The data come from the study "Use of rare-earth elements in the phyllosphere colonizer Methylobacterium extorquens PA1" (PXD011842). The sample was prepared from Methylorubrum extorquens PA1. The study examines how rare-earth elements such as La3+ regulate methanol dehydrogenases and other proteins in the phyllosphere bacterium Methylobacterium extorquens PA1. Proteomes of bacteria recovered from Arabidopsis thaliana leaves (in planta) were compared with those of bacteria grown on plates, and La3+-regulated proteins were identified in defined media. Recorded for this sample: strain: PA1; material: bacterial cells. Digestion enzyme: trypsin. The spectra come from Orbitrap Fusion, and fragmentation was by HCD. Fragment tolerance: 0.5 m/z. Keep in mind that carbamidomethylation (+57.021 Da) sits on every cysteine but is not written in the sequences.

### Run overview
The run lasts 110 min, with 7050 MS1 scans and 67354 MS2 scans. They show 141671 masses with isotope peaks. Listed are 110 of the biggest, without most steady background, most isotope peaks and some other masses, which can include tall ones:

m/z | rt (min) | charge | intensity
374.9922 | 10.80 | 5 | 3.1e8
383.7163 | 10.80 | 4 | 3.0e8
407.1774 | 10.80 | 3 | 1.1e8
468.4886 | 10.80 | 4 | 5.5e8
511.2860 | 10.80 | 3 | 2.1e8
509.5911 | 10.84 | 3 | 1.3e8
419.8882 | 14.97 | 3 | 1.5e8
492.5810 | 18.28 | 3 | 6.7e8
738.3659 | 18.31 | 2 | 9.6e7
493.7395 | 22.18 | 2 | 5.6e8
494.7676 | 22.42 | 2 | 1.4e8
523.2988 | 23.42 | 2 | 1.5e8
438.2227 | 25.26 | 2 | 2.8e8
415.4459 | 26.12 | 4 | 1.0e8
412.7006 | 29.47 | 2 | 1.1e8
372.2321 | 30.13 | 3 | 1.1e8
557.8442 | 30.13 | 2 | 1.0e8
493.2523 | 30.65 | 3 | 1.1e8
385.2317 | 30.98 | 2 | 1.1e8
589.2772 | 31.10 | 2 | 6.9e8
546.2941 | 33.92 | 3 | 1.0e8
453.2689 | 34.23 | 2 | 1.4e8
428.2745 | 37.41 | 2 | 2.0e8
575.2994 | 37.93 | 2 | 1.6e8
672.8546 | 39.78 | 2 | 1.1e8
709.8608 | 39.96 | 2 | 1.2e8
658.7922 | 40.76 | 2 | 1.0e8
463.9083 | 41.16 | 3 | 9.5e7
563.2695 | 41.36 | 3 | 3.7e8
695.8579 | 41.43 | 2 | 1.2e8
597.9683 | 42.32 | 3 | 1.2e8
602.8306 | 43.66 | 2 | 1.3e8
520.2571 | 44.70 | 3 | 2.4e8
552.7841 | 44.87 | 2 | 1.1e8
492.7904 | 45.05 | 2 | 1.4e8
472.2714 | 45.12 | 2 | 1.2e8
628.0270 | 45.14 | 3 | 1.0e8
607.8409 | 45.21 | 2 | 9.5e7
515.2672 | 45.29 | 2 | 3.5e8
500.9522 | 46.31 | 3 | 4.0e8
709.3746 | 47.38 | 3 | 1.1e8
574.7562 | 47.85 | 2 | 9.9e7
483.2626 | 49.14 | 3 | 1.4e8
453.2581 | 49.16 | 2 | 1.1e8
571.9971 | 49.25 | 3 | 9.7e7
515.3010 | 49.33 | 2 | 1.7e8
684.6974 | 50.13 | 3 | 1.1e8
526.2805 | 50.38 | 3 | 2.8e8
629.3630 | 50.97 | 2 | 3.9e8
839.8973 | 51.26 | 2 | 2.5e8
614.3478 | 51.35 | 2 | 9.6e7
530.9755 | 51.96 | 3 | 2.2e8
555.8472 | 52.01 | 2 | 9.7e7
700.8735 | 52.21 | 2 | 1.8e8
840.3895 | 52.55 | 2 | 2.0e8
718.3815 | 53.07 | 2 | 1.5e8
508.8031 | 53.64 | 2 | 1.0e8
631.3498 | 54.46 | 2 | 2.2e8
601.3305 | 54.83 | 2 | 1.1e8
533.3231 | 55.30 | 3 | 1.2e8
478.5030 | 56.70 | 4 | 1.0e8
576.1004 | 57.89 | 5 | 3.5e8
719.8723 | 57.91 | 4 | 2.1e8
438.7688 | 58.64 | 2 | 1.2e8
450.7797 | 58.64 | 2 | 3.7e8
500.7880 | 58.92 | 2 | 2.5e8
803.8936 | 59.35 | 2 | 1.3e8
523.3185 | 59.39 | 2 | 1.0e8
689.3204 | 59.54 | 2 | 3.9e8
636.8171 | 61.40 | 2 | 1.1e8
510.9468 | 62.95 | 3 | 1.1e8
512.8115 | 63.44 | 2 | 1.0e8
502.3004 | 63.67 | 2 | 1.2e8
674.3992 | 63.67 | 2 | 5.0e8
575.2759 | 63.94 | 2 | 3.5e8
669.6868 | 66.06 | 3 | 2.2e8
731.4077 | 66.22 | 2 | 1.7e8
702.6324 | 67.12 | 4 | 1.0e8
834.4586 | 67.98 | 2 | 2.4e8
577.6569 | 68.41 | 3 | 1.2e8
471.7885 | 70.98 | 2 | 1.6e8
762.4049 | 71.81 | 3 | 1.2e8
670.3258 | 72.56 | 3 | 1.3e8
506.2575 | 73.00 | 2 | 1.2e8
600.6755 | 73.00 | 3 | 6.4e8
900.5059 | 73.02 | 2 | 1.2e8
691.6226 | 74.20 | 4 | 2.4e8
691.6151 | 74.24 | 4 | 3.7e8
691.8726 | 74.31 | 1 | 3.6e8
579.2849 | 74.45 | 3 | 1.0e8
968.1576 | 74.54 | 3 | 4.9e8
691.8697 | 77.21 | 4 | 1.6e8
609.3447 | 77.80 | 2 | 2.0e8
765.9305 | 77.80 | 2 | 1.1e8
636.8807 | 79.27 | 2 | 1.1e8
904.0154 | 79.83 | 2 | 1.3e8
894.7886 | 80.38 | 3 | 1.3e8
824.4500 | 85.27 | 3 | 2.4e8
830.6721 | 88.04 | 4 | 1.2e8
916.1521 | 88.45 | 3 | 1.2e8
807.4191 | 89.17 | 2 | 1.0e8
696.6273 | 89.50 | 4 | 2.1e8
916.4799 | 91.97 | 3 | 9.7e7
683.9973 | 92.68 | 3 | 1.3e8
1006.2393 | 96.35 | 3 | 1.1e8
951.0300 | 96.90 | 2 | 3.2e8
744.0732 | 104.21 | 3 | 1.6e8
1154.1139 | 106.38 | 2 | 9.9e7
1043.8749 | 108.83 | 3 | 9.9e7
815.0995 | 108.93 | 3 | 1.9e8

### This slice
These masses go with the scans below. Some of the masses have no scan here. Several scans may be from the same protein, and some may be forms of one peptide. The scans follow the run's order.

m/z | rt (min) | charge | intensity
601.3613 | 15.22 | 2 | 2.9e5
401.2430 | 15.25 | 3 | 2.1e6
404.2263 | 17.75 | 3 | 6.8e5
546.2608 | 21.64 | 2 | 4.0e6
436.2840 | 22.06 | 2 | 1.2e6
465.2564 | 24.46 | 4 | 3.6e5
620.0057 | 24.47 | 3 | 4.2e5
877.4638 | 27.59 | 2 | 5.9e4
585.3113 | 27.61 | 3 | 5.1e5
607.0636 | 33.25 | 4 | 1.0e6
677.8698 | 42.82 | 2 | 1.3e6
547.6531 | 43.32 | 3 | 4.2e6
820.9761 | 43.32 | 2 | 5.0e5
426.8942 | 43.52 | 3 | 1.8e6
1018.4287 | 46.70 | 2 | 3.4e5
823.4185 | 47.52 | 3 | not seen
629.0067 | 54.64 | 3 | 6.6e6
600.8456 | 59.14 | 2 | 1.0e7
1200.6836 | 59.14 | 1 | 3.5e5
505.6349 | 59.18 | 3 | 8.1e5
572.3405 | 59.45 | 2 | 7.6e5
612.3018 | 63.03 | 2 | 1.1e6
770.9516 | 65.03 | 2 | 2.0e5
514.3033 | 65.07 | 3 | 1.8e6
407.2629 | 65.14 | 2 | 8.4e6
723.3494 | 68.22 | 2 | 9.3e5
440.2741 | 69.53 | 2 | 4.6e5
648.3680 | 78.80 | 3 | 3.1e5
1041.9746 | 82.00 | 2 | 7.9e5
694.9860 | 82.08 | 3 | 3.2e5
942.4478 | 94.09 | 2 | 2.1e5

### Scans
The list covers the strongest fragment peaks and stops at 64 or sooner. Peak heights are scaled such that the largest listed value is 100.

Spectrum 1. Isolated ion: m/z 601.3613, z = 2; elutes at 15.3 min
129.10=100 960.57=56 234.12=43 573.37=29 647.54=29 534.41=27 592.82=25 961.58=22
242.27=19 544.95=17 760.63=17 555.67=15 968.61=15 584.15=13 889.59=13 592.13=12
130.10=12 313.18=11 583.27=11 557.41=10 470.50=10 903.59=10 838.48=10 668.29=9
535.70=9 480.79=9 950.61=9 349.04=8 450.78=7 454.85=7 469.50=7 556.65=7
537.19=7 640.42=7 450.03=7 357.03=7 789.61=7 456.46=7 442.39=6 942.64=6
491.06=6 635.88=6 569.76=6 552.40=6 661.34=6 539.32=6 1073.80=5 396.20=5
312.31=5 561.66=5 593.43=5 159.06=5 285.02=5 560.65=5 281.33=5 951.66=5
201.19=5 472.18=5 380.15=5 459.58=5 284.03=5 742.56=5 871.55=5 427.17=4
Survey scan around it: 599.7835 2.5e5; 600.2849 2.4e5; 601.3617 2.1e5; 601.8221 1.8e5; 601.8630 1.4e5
Interpretation: LKAEIIGKDSK
Probability: 99%
Protein: Probable periplasmic serine endoprotease DegP-like (KEC54_14970, A0AAX3W8X0, Methylorubrum extorquens)
Assignments: 129.10: y1-H2O; 234.12: y2; 242.27: b2; 313.18: b3; 442.39: b4; 480.79: y9^2; 534.41: y5; 544.95: y10^2; 555.67: b5; 556.65: b5+i; 647.54: y6; 668.29: b6; 742.56: y7-H2O; 760.63: y7; 871.55: y8-H2O; 889.59: y8; 942.64: y9-H2O; 950.61: b9-H2O; 960.57: y9; 961.58: y9+i; 968.61: b9

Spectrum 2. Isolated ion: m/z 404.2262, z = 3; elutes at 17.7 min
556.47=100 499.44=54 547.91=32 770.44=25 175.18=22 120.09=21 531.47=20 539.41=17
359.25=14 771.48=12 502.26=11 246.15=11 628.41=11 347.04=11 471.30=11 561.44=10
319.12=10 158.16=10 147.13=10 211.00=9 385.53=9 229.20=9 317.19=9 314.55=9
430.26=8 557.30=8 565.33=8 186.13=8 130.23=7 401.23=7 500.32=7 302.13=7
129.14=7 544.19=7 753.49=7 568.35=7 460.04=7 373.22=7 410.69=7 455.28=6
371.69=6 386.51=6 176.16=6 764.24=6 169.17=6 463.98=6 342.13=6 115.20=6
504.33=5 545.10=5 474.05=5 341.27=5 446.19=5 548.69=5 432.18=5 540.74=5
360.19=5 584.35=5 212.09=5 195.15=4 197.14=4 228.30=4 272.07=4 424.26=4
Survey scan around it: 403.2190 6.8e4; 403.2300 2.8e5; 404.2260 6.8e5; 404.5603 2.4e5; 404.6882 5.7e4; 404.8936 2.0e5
Interpretation: VNARPENALAR
Probability: 99%
Protein: Class I SAM-dependent methyltransferase (KEC54_13980, A0AAX3WNS5, Methylorubrum extorquens)
Assignments: 158.16: y1-NH3; 175.18: y1; 186.13: a2; 197.14: b2-NH3; 229.20: y2-NH3; 246.15: y2; 341.27: y3-H2O; 359.25: y3; 360.19: y3+i; 385.53: y7^2; 424.26: b4-NH3; 430.26: y4; 499.44: y9^2; 556.47: y10^2; 770.44: y7; 771.48: y7+i

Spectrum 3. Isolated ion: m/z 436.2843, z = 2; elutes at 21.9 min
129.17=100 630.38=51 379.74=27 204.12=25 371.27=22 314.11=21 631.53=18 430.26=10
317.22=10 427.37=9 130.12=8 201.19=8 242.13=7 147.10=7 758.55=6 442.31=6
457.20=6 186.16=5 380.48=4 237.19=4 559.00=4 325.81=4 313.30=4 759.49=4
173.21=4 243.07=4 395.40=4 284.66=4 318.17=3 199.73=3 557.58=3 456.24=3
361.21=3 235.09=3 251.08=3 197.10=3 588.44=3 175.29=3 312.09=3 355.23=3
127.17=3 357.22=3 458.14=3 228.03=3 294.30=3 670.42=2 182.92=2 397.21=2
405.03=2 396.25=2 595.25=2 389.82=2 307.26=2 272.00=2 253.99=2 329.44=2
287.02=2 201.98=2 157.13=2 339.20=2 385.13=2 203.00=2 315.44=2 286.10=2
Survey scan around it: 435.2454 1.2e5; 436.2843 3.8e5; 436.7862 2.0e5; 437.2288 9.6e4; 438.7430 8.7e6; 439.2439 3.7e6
Against scan 1, this peptide measures about 330.15 Da lighter. Shared peaks include scan 1's b2, b3 and b4. Shifted by that mass, divided by the ion's charge: scan 1's y5 to 204.12 (y2 here), y6 to 317.22 (y3 here), y7 to 430.26 (y4 here), y9 to 630.38 (y6 here), y10^2 to 379.74 (y7^2 here).
Interpretation: LKAEIIGK
Probability: 99%
Protein: Probable periplasmic serine endoprotease DegP-like (KEC54_14970, A0AAX3W8X0, Methylorubrum extorquens)
Assignments: 129.17: y1-H2O; 147.10: y1; 186.16: y2-H2O; 204.12: y2; 242.13: b2; 313.30: b3; 317.22: y3; 379.74: y7^2; 427.37: p-H2O^2; 430.26: y4; 442.31: b4; 630.38: y6; 631.53: y6+i; 758.55: y7; 759.49: y7+i

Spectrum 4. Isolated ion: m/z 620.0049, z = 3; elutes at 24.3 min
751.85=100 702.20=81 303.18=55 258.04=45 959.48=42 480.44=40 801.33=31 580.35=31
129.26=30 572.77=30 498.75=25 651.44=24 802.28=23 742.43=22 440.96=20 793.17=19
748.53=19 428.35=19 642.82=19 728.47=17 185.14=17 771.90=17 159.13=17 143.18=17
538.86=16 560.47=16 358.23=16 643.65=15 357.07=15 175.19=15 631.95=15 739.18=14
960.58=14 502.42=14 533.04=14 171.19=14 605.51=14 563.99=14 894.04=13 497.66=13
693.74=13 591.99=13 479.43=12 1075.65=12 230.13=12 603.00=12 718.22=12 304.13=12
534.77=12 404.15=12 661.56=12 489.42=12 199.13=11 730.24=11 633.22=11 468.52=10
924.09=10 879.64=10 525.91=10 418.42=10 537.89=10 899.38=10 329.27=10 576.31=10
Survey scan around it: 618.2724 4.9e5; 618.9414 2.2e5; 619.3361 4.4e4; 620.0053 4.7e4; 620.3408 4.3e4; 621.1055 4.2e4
Interpretation: TGVVVTKVDPNSTAADKR
Probability: 99%
Protein: Probable periplasmic serine endoprotease DegP-like (KEC54_14970, A0AAX3W8X0, Methylorubrum extorquens)
Assignments: 159.13: b2; 175.19: y1; 230.13: a3; 258.04: b3; 303.18: y2; 357.07: b4; 418.42: y3; 468.52: y13^3; 480.44: y9^2; 489.42: y4; 498.75: b10^2; 537.89: y10^2; 560.47: y5; 651.44: y12^2; 702.20: y13^2; 748.53: y7; 751.85: y14^2; 801.33: y15^2; 899.38: b9; 959.48: y9; 960.58: y9+i

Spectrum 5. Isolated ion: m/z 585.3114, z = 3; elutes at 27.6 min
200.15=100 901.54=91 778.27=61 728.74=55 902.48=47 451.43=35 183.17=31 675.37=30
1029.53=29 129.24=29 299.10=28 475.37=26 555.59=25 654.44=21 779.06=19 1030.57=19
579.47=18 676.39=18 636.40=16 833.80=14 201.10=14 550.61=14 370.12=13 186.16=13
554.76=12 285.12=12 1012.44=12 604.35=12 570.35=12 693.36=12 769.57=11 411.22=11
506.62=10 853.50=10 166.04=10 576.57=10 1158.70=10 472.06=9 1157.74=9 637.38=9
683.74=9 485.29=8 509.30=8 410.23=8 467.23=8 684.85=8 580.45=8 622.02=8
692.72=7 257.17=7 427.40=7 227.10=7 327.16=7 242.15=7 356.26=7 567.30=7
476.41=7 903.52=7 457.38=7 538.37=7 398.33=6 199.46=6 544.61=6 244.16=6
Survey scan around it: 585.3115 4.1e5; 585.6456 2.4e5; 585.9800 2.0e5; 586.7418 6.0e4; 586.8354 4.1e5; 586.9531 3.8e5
Interpretation: AQVANLKQPEAESVNR
Probability: 99%
Protein: Probable periplasmic serine endoprotease DegP-like (KEC54_14970, A0AAX3W8X0, Methylorubrum extorquens)
Assignments: 183.17: b2-NH3; 200.15: b2; 299.10: b3; 370.12: b4 or y3-H2O; 427.40: b8^2; 451.43: y8^2; 457.38: y4-H2O; 475.37: y4; 476.41: y4+i; 570.35: y10-H2O^2; 604.35: y5; 675.37: y6; 676.39: y6+i; 683.74: b13^2 or y12-H2O^2; 728.74: y13^2; 778.27: y14^2; 853.50: b8; 901.54: y8; 902.48: y8+i; 1029.53: y9; 1030.57: y9+i; 1157.74: y10

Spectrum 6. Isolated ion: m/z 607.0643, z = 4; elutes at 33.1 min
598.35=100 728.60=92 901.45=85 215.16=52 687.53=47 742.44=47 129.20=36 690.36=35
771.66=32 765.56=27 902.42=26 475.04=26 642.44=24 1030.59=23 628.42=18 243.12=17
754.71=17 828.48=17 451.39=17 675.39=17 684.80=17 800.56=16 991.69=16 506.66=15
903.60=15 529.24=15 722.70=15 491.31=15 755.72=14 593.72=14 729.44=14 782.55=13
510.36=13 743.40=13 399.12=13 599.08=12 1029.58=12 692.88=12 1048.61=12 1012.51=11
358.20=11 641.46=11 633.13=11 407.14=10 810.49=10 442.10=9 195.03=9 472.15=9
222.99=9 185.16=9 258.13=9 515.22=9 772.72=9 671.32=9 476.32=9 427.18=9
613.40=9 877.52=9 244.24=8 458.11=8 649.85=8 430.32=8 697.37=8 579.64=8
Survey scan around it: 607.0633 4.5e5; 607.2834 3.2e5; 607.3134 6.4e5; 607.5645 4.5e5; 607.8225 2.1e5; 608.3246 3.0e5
Against scan 5, this peptide measures about 671.32 Da heavier. The peaks in common include that scan's y6, y8, y8^2 and y9.
Interpretation: LEDGEKAQVANLKQPEAESVNR
Probability: 99%
Protein: Probable periplasmic serine endoprotease DegP-like (KEC54_14970, A0AAX3W8X0, Methylorubrum extorquens)
Assignments: 215.16: a2; 243.12: b2; 358.20: b3; 451.39: y8^2; 671.32: y18^3; 675.39: y6; 692.88: y12^2; 728.60: y13^2 or y20^3; 771.66: y21^3; 877.52: y16^2; 901.45: y8; 902.42: y8+i; 1012.51: y9-NH3; 1029.58: y9

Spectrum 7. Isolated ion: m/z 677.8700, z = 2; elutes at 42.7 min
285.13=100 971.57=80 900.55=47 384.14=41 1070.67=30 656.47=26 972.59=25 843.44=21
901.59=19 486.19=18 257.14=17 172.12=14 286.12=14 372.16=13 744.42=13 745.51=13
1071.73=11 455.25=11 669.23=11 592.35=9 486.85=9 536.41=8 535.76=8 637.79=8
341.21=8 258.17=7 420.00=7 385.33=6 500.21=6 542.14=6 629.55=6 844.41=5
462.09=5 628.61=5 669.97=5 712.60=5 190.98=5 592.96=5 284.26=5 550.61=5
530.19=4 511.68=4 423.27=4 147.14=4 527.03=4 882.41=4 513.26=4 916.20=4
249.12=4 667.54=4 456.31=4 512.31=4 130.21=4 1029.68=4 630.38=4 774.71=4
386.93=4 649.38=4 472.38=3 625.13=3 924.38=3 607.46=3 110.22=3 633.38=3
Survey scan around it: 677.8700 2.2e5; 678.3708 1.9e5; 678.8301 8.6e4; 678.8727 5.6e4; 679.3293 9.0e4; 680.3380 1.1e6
Interpretation: [+43.0058]-GALVAGVDEKGPAK
Probability: 80%
Protein: Probable periplasmic serine endoprotease DegP-like (KEC54_14970, A0AAX3W8X0, Methylorubrum extorquens), if the peptide is right
Assignments: 147.14: y1; 172.12: b2; 257.14: a3; 285.13: b3; 372.16: y4; 384.14: b4; 385.33: b4+i; 455.25: b5; 456.31: b5+i; 486.19: y10^2; 500.21: y5; 512.31: b6; 535.76: y11^2; 592.35: y12^2; 744.42: y7; 843.44: y8; 844.41: y8+i; 882.41: y9-H2O; 900.55: y9; 901.59: y9+i; 971.57: y10; 972.59: y10+i; 1070.67: y11; 1071.73: y11+i

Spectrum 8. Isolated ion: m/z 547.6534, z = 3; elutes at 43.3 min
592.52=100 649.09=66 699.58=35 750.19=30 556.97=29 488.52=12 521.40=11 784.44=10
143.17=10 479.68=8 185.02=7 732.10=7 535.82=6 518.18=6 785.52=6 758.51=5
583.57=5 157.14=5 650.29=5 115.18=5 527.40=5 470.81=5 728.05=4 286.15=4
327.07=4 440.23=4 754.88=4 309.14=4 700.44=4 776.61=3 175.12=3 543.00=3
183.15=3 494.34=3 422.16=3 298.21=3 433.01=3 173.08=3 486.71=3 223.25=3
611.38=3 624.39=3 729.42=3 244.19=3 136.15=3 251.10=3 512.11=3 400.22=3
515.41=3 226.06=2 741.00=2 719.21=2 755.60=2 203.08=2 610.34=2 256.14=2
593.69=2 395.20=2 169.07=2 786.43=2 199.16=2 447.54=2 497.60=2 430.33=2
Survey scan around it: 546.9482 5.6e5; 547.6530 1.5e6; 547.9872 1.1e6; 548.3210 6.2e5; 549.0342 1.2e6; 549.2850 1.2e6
Interpretation: [+43.0058]-AETLVKLGSALPSRR
Probability: 85%
Protein: Initiator Rep protein domain-containing protein (KEC54_11120, A0AAX3WN96, Methylorubrum extorquens)
Assignments: 115.18: b1; 175.12: y1; 244.19: b2; 515.41: y4; 592.52: y11^2; 649.09: y12^2; 699.58: y6 or y13^2

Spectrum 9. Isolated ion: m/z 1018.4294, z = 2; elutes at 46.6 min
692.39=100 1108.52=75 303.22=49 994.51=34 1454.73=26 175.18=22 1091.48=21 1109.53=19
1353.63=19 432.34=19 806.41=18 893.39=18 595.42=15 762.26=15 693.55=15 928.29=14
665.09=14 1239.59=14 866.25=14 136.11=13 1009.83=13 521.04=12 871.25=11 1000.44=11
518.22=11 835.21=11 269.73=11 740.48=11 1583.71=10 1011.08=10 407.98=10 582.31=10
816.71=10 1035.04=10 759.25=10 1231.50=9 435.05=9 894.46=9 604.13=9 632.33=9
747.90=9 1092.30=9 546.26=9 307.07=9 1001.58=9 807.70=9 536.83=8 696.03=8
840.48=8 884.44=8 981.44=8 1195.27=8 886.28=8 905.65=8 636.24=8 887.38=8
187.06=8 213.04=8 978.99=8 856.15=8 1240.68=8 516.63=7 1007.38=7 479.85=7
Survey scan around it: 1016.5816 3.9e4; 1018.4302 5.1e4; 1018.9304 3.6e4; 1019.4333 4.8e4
Interpretation: YGMTETNMNTSNPYEGAR
Probability: 99%
Protein: Malonyl-CoA synthase (KEC54_04375, A0AAX3WGX5, Methylorubrum extorquens)
Assignments: 175.18: y1; 303.22: y3; 432.34: y4; 582.31: b5; 595.42: y5; 692.39: y6; 693.55: y6+i; 806.41: y7; 893.39: y8; 894.46: y8+i; 994.51: y9; 1091.48: y10-NH3; 1092.30: y10-NH3+i; 1108.52: y10; 1109.53: y10+i; 1239.59: y11; 1240.68: y11+i; 1353.63: y12; 1454.73: y13; 1583.71: y14

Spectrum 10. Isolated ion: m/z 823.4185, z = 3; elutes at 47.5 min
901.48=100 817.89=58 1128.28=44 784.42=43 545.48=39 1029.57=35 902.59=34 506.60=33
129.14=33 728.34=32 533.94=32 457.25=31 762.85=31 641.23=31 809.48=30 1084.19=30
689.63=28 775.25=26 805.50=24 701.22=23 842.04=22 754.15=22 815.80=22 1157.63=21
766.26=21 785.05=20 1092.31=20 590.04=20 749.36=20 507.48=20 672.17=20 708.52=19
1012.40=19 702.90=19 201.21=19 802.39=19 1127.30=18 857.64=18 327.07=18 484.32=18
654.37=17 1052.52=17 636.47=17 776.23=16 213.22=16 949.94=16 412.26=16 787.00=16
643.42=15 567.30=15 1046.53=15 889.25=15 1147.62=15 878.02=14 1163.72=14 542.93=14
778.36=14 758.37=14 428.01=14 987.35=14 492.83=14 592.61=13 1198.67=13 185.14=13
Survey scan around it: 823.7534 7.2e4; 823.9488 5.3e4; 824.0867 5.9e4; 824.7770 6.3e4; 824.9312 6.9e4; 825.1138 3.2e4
Interpretation: [+43.0058]-LEDGEKAQVANLKQPEAESVNR
Probability: 30%
Protein: Probable periplasmic serine endoprotease DegP-like (KEC54_14970, A0AAX3W8X0, Methylorubrum extorquens), if the peptide is right
Assignments: 129.14: a1; 542.93: b10^2; 728.34: y13^2; 758.37: a7; 778.36: y14^2; 784.42: b14^2; 817.89: p-H2O^3; 842.04: y15^2; 901.48: y8; 902.59: y8+i; 1029.57: y9; 1092.31: y20^2; 1147.62: b21^2 or y21-H2O^2; 1157.63: y10; 1198.67: b11

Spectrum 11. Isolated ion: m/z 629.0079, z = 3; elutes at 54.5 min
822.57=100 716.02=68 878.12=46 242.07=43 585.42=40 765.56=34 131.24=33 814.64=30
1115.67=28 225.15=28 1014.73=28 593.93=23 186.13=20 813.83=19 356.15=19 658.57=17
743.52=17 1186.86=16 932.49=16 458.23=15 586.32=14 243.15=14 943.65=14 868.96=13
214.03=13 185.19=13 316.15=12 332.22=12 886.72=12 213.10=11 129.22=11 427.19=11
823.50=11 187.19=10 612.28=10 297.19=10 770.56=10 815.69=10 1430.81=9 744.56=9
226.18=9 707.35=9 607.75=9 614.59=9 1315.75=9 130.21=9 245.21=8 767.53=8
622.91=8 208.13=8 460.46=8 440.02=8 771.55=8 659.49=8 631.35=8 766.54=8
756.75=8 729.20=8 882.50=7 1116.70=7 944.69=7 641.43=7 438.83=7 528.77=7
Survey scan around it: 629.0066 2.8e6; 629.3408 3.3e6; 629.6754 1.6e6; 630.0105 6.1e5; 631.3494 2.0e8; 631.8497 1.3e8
Interpretation: IQNVDEATAEALGLKGGAK
Probability: 99%
Protein: Probable periplasmic serine endoprotease DegP-like (KEC54_14970, A0AAX3W8X0, Methylorubrum extorquens)
Assignments: 225.15: b2-NH3; 242.07: b2; 332.22: y4; 356.15: b3; 460.46: y5; 593.93: y13^2; 658.57: y14^2; 716.02: y15^2; 743.52: y8; 744.56: y8+i; 756.75: y16-H2O^2; 765.56: y16^2; 770.56: b7; 814.64: y9; 815.69: y9+i; 822.57: y17^2; 886.72: y18^2; 943.65: y10; 944.69: y10+i; 1014.73: y11; 1115.67: y12; 1116.70: y12+i; 1186.86: y13; 1315.75: y14; 1430.81: y15

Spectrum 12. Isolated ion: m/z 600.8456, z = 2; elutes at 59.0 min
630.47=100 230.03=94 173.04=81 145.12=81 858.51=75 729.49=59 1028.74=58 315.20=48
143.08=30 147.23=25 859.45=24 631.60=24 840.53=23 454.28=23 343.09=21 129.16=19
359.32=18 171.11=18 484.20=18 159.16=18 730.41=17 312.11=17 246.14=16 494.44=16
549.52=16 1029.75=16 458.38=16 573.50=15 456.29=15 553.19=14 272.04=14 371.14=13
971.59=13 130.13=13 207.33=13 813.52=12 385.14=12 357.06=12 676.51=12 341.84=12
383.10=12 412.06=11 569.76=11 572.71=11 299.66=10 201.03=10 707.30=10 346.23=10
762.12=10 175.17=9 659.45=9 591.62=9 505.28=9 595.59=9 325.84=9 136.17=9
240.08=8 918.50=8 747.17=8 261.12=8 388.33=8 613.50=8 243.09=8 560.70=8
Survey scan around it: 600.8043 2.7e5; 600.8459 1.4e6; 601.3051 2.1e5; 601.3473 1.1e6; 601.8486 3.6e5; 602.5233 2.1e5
Interpretation: TAGLEVGDVIVK
Probability: 99%
Protein: Probable periplasmic serine endoprotease DegP-like (KEC54_14970, A0AAX3W8X0, Methylorubrum extorquens)
Assignments: 129.16: y1-H2O; 145.12: a2; 147.23: y1; 173.04: b2; 230.03: b3; 246.14: y2; 315.20: a4; 343.09: b4; 359.32: y3; 454.28: b5-H2O; 458.38: y4; 573.50: y5; 613.50: y6-NH3; 630.47: y6; 631.60: y6+i; 729.49: y7; 730.41: y7+i; 840.53: y8-H2O; 858.51: y8; 859.45: y8+i; 971.59: y9; 1028.74: y10; 1029.75: y10+i

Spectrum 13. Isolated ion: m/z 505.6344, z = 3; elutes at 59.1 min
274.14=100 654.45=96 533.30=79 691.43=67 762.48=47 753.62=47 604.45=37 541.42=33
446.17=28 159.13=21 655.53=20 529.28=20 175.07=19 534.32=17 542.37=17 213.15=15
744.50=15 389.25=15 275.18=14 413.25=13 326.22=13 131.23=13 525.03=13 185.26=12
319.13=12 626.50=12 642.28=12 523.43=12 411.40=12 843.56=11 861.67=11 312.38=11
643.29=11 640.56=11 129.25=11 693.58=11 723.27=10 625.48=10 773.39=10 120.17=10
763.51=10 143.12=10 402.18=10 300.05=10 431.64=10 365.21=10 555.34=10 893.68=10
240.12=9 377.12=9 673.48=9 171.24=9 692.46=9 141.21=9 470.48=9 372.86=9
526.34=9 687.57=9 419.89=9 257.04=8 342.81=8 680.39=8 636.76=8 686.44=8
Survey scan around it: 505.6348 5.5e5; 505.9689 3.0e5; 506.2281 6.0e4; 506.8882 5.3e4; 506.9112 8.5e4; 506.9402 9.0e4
Interpretation: KSVLLLVASASGDVR
Probability: 99%
Protein: Probable periplasmic serine endoprotease DegP-like (KEC54_14970, A0AAX3W8X0, Methylorubrum extorquens)
Assignments: 175.07: y1; 274.14: y2; 389.25: y3; 446.17: y4; 523.43: b5-H2O; 533.30: y5; 534.32: y5+i; 541.42: b5; 604.45: y6; 654.45: b6; 655.53: b6+i; 691.43: y7; 692.46: y7+i; 753.62: b7; 762.48: y8; 763.51: y8+i; 861.67: y9

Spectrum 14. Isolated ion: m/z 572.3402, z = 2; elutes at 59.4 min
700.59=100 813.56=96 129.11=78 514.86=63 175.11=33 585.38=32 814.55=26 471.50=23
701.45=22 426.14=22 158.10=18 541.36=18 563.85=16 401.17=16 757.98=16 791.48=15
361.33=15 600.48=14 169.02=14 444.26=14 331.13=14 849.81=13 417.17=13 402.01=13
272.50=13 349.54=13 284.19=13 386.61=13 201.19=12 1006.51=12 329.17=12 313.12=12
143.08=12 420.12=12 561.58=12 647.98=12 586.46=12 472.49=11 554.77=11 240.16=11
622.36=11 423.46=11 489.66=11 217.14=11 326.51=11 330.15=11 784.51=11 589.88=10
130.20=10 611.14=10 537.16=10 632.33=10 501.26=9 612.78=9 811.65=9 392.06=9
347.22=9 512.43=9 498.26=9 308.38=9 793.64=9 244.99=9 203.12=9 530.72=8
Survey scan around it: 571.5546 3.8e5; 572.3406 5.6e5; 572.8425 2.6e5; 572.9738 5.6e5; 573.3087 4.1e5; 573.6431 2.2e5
Interpretation: DSKIDLALLR
Probability: 99%
Protein: Probable periplasmic serine endoprotease DegP-like (KEC54_14970, A0AAX3W8X0, Methylorubrum extorquens)
Assignments: 158.10: y1-NH3; 175.11: y1 or a2; 203.12: b2; 313.12: b3-H2O; 331.13: b3; 401.17: y3; 426.14: b4-H2O; 444.26: b4; 471.50: y8^2; 514.86: y9^2; 585.38: y5; 586.46: y5+i; 700.59: y6; 701.45: y6+i; 813.56: y7; 814.55: y7+i

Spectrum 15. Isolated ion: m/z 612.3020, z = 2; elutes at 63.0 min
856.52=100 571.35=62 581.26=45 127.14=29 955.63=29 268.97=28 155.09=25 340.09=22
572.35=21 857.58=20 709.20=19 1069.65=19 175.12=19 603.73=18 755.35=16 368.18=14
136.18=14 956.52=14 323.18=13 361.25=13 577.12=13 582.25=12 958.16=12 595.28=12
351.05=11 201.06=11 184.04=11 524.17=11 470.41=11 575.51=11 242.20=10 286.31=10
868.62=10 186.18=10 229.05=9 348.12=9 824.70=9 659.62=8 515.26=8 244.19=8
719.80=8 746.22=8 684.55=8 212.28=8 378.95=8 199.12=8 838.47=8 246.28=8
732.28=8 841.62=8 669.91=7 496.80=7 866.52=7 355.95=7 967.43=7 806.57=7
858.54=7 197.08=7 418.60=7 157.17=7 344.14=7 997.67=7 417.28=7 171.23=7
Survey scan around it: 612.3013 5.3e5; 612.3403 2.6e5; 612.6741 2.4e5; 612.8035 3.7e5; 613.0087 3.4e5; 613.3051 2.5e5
Interpretation: GPNVFQGYWR
Probability: 99%
Protein: Malonyl-CoA synthase (KEC54_04375, A0AAX3WGX5, Methylorubrum extorquens)
Assignments: 127.14: a2; 136.18: immonium Y; 155.09: b2; 157.17: y1-H2O; 175.12: y1; 268.97: b3; 340.09: a4; 344.14: y2-NH3; 351.05: b4-NH3; 361.25: y2; 368.18: b4; 515.26: b5; 524.17: y3; 581.26: y4; 582.25: y4+i; 709.20: y5; 838.47: y6-H2O; 856.52: y6; 857.58: y6+i; 955.63: y7; 956.52: y7+i; 1069.65: y8

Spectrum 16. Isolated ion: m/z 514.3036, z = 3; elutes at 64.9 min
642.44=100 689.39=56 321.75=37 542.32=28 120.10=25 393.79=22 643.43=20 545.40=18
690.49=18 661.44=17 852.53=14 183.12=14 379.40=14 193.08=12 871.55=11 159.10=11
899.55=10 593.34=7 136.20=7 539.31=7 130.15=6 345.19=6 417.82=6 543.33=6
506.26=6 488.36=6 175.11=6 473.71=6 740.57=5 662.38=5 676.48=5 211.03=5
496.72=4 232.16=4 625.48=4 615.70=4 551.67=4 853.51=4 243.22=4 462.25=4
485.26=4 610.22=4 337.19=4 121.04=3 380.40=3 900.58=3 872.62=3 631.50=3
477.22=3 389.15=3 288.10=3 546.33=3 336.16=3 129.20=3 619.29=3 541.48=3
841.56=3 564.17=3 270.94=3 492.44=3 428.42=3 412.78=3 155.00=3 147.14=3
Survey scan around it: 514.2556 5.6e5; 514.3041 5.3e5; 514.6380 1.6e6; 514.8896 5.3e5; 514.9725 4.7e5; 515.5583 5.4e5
Interpretation: RAGTVGFPLPGVTLR
Probability: 99%
Protein: Malonyl-CoA synthase (KEC54_04375, A0AAX3WGX5, Methylorubrum extorquens)
Assignments: 120.10: immonium F; 129.20: a1; 175.11: y1; 321.75: y6^2; 345.19: b7^2; 393.79: b8^2; 485.26: b5; 488.36: y4; 542.32: b6; 543.33: b6+i; 545.40: y5; 546.33: y5+i; 642.44: y6; 643.43: y6+i; 661.44: a7; 689.39: b7; 690.49: b7+i; 852.53: y8; 853.51: y8+i; 871.55: a9; 899.55: b9; 900.58: b9+i

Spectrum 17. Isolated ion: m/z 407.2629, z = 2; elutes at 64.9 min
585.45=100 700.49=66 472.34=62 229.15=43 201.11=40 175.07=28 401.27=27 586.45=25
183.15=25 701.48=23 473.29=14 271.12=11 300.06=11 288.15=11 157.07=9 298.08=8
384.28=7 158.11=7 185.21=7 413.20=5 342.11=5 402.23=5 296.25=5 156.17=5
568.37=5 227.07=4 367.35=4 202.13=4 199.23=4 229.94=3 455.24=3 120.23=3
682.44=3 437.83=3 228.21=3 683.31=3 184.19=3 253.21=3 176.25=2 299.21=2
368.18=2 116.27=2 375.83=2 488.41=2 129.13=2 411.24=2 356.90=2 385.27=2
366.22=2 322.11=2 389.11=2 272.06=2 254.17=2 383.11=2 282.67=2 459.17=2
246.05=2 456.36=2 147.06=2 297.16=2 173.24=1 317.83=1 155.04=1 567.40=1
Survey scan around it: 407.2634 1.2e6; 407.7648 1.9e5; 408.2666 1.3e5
Relative to scan 14, this peptide measures about 330.15 Da lighter. The peaks in common include scan 14's y3, y5 and y6.
Interpretation: IDLALLR
Probability: 80%
Lower-ranked matches: LDIAILR (confidence 15%)
Protein: Probable periplasmic serine endoprotease DegP-like (KEC54_14970, A0AAX3W8X0, Methylorubrum extorquens)
Assignments for the leading candidate: 157.07: y1-H2O; 175.07: y1; 201.11: a2; 229.15: b2; 271.12: y2-NH3; 288.15: y2; 342.11: b3; 384.28: y3-NH3; 401.27: y3; 402.23: y3+i; 413.20: b4; 455.24: y4-NH3; 472.34: y4; 473.29: y4+i; 568.37: y5-NH3; 585.45: y5; 586.45: y5+i; 682.44: y6-H2O; 700.49: y6; 701.48: y6+i

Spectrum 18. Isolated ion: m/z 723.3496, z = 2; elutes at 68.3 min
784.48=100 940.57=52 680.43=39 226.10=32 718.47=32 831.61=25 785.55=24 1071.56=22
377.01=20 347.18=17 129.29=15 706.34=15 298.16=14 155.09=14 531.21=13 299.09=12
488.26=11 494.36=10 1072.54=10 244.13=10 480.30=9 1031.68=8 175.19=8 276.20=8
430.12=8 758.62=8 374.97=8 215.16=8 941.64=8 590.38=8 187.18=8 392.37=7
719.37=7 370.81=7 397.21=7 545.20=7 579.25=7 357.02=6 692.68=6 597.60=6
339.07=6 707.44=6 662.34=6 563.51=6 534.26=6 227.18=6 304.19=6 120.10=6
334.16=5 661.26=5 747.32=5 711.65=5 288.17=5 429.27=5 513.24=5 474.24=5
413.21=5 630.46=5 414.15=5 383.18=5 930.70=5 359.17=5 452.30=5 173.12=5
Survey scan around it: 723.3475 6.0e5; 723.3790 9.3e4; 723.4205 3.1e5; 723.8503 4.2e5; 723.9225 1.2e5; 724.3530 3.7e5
Interpretation: ATAMMGVPTFYTR
Probability: 99%
Protein: Malonyl-CoA synthase (KEC54_04375, A0AAX3WGX5, Methylorubrum extorquens)
Assignments: 120.10: immonium F; 155.09: b2-H2O; 173.12: b2; 175.19: y1; 226.10: b3-H2O; 244.13: b3; 276.20: y2; 347.18: a4; 488.26: b5-H2O; 545.20: b6-H2O; 662.34: b7; 784.48: y6; 785.55: y6+i; 940.57: y8; 941.64: y8+i; 1071.56: y9; 1072.54: y9+i

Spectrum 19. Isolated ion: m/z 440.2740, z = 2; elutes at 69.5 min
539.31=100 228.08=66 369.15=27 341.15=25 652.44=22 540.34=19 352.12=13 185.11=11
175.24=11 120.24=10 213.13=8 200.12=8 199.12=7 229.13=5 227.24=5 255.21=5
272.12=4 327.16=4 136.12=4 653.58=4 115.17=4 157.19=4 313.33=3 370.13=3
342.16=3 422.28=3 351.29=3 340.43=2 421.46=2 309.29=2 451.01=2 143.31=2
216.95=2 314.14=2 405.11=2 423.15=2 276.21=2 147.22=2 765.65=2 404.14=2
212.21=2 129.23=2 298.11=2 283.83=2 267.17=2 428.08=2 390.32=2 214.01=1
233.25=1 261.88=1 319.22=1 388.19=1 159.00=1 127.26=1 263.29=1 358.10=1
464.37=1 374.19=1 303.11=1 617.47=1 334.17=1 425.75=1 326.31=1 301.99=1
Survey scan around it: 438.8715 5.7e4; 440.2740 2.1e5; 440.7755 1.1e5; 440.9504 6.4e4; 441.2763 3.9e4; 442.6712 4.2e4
Interpretation: RALRHAR
Probability: 55%
Protein: Initiator Rep protein domain-containing protein (KEC54_11120, A0AAX3WN96, Methylorubrum extorquens), if the peptide is right
Assignments: 157.19: y1-H2O; 175.24: y1; 200.12: a2; 228.08: b2; 313.33: a3; 341.15: b3; 539.31: y4; 540.34: y4+i; 652.44: y5; 653.58: y5+i

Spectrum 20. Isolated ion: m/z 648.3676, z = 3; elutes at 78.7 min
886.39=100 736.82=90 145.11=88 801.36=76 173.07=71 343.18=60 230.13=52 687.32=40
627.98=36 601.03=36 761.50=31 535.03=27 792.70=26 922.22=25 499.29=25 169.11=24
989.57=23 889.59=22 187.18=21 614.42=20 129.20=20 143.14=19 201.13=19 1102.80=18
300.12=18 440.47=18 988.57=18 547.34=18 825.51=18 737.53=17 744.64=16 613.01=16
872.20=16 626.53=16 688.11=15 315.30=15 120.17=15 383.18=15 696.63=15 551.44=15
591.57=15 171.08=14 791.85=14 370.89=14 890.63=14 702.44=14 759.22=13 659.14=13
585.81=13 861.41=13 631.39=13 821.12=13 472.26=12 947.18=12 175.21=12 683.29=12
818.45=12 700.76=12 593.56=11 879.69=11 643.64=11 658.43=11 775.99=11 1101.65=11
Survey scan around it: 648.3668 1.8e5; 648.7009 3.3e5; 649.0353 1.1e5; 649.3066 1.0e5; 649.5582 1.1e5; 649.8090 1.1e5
Compared with scan 12, this peptide measures about 742.40 Da heavier. Shared peaks include scan 12's b2 and b3. Moved by the same mass: scan 12's y1 to 889.59 (y8 here), y2 to 988.57 (y9 here), y3 to 1101.65 (y10 here).
Interpretation: TAGLEVGDVIVKFN[+0.9840]GVPVK
Probability: 98%
Protein: Probable periplasmic serine endoprotease DegP-like (KEC54_14970, A0AAX3W8X0, Methylorubrum extorquens)
Assignments: 120.17: immonium F; 145.11: a2; 173.07: b2; 230.13: b3; 343.18: y3 or b4; 472.26: b5; 499.29: y5; 551.44: y10^2; 601.03: y11^2; 614.42: y6; 658.43: y12^2; 687.32: y13^2; 736.82: y14^2; 761.50: y7; 801.36: y15^2 or b16^2; 886.39: y17^2; 889.59: y8; 890.63: y8+i; 988.57: y9; 1101.65: y10

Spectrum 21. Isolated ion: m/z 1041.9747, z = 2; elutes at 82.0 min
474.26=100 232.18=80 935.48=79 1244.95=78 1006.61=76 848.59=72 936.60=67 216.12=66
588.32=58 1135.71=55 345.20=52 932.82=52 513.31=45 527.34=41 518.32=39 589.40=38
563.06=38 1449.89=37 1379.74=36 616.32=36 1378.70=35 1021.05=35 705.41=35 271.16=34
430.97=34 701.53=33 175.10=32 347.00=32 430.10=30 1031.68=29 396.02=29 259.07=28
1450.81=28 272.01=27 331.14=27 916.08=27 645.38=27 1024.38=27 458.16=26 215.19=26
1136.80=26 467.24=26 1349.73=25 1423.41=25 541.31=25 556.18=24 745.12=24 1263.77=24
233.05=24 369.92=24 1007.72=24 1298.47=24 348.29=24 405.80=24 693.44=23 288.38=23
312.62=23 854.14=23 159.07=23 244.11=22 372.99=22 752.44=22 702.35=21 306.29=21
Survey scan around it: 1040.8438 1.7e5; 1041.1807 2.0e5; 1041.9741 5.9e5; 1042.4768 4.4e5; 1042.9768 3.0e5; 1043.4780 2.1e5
Interpretation: SGAMTDAADQEASFLNELGR
Probability: 99%
Protein: Shikimate kinase (aroK, A0A2N9ASR7, Methylorubrum extorquens)
Assignments: 175.10: y1; 215.19: y2-NH3; 216.12: b3; 232.18: y2; 345.20: y3; 347.00: b4; 430.10: b5-H2O; 474.26: y4; 563.06: b6; 588.32: y5; 616.32: b7-H2O; 701.53: y6; 705.41: b8; 848.59: y7; 935.48: y8; 1006.61: y9; 1007.72: y9+i; 1135.71: y10; 1136.80: y10+i; 1263.77: y11; 1378.70: y12; 1379.74: y12+i; 1449.89: y13; 1450.81: y13+i

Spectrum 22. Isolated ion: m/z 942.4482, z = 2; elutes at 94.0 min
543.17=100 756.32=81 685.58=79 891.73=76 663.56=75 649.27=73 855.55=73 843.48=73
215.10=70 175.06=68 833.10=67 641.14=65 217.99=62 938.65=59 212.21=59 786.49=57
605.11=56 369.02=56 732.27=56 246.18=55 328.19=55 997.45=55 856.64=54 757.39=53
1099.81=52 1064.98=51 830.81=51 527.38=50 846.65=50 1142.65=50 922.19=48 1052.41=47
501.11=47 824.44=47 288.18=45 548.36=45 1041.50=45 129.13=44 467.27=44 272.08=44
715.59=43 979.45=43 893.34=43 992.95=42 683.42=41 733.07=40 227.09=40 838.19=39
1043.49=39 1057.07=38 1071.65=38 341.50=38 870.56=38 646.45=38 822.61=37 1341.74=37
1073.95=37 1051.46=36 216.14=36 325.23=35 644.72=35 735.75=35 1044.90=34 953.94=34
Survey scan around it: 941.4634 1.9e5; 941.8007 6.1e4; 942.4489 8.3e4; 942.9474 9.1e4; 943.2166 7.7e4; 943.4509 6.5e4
Interpretation: [-17.0265]-QMGNEDQGWVAHFLIR
Probability: 99%
Protein: CDP-paratose 2-epimerase (BK022_22400, A0A1S1NW95, Methylorubrum extorquens)
Assignments: 175.06: y1; 215.10: a2; 272.08: a3; 288.18: y2; 543.17: b5; 548.36: y4; 685.58: y5; 756.32: y6; 786.49: b7; 843.48: b8; 855.55: y7; 1041.50: y8; 1341.74: y11

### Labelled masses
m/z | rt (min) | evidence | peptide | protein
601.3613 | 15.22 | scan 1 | LKAEIIGKDSK | Probable periplasmic serine endoprotease DegP-like (A0AAX3W8X0)
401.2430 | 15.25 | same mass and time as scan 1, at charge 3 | LKAEIIGKDSK | Probable periplasmic serine endoprotease DegP-like (A0AAX3W8X0)
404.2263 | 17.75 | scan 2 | VNARPENALAR | Class I SAM-dependent methyltransferase (A0AAX3WNS5)
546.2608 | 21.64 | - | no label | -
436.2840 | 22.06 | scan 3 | LKAEIIGK | Probable periplasmic serine endoprotease DegP-like (A0AAX3W8X0)
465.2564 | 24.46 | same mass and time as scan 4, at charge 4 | TGVVVTKVDPNSTAADKR | Probable periplasmic serine endoprotease DegP-like (A0AAX3W8X0)
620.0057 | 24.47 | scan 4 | TGVVVTKVDPNSTAADKR | Probable periplasmic serine endoprotease DegP-like (A0AAX3W8X0)
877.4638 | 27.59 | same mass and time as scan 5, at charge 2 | AQVANLKQPEAESVNR | Probable periplasmic serine endoprotease DegP-like (A0AAX3W8X0)
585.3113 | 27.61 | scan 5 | AQVANLKQPEAESVNR | Probable periplasmic serine endoprotease DegP-like (A0AAX3W8X0)
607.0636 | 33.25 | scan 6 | LEDGEKAQVANLKQPEAESVNR | Probable periplasmic serine endoprotease DegP-like (A0AAX3W8X0)
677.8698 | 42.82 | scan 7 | [+43.0058]-GALVAGVDEKGPAK (uncertain) | Probable periplasmic serine endoprotease DegP-like (A0AAX3W8X0), if the peptide is right
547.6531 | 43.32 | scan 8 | [+43.0058]-AETLVKLGSALPSRR | Initiator Rep protein domain-containing protein (A0AAX3WN96)
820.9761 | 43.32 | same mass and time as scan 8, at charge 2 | [+43.0058]-AETLVKLGSALPSRR | Initiator Rep protein domain-containing protein (A0AAX3WN96)
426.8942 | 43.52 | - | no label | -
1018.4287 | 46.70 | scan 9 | YGMTETNMNTSNPYEGAR | Malonyl-CoA synthase (A0AAX3WGX5)
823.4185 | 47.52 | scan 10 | [+43.0058]-LEDGEKAQVANLKQPEAESVNR (only a guess) | Probable periplasmic serine endoprotease DegP-like (A0AAX3W8X0), if the peptide is right
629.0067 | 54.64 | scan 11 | IQNVDEATAEALGLKGGAK | Probable periplasmic serine endoprotease DegP-like (A0AAX3W8X0)
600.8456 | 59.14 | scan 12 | TAGLEVGDVIVK | Probable periplasmic serine endoprotease DegP-like (A0AAX3W8X0)
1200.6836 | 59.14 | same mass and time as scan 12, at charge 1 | TAGLEVGDVIVK | Probable periplasmic serine endoprotease DegP-like (A0AAX3W8X0)
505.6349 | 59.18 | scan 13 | KSVLLLVASASGDVR | Probable periplasmic serine endoprotease DegP-like (A0AAX3W8X0)
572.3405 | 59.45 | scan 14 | DSKIDLALLR | Probable periplasmic serine endoprotease DegP-like (A0AAX3W8X0)
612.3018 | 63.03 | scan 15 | GPNVFQGYWR | Malonyl-CoA synthase (A0AAX3WGX5)
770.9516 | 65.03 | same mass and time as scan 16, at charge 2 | RAGTVGFPLPGVTLR | Malonyl-CoA synthase (A0AAX3WGX5)
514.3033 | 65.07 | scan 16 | RAGTVGFPLPGVTLR | Malonyl-CoA synthase (A0AAX3WGX5)
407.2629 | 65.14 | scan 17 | IDLALLR (I or L uncertain) | Probable periplasmic serine endoprotease DegP-like (A0AAX3W8X0)
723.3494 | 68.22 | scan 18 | ATAMMGVPTFYTR | Malonyl-CoA synthase (A0AAX3WGX5)
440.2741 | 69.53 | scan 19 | RALRHAR (uncertain) | Initiator Rep protein domain-containing protein (A0AAX3WN96), if the peptide is right
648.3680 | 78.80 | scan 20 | TAGLEVGDVIVKFN[+0.9840]GVPVK | Probable periplasmic serine endoprotease DegP-like (A0AAX3W8X0)
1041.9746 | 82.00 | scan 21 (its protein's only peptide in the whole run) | SGAMTDAADQEASFLNELGR | aroK (rests on one peptide)
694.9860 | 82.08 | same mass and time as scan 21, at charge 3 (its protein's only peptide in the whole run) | SGAMTDAADQEASFLNELGR | aroK (rests on one peptide)
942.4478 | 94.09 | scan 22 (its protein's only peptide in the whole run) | [-17.0265]-QMGNEDQGWVAHFLIR | CDP-paratose 2-epimerase (A0A1S1NW95) (rests on one peptide)

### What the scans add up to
- Scans 1, 3, 4, 5, 6, 11, 12, 13, 14, 17 and 20: 11 peptides of Probable periplasmic serine endoprotease DegP-like (KEC54_14970, A0AAX3W8X0, Methylorubrum extorquens). These scans cover residues 156-173, 303-321, 336-354, 392-413, 439-456 and 490-504 of its 511 residues. Scans 7 and 10 may belong here too.
- Scans 9, 15, 16 and 18: 4 peptides of Malonyl-CoA synthase (KEC54_04375, A0AAX3WGX5, Methylorubrum extorquens). These scans cover residues 250-262, 307-339 and 361-370 of its 510 residues.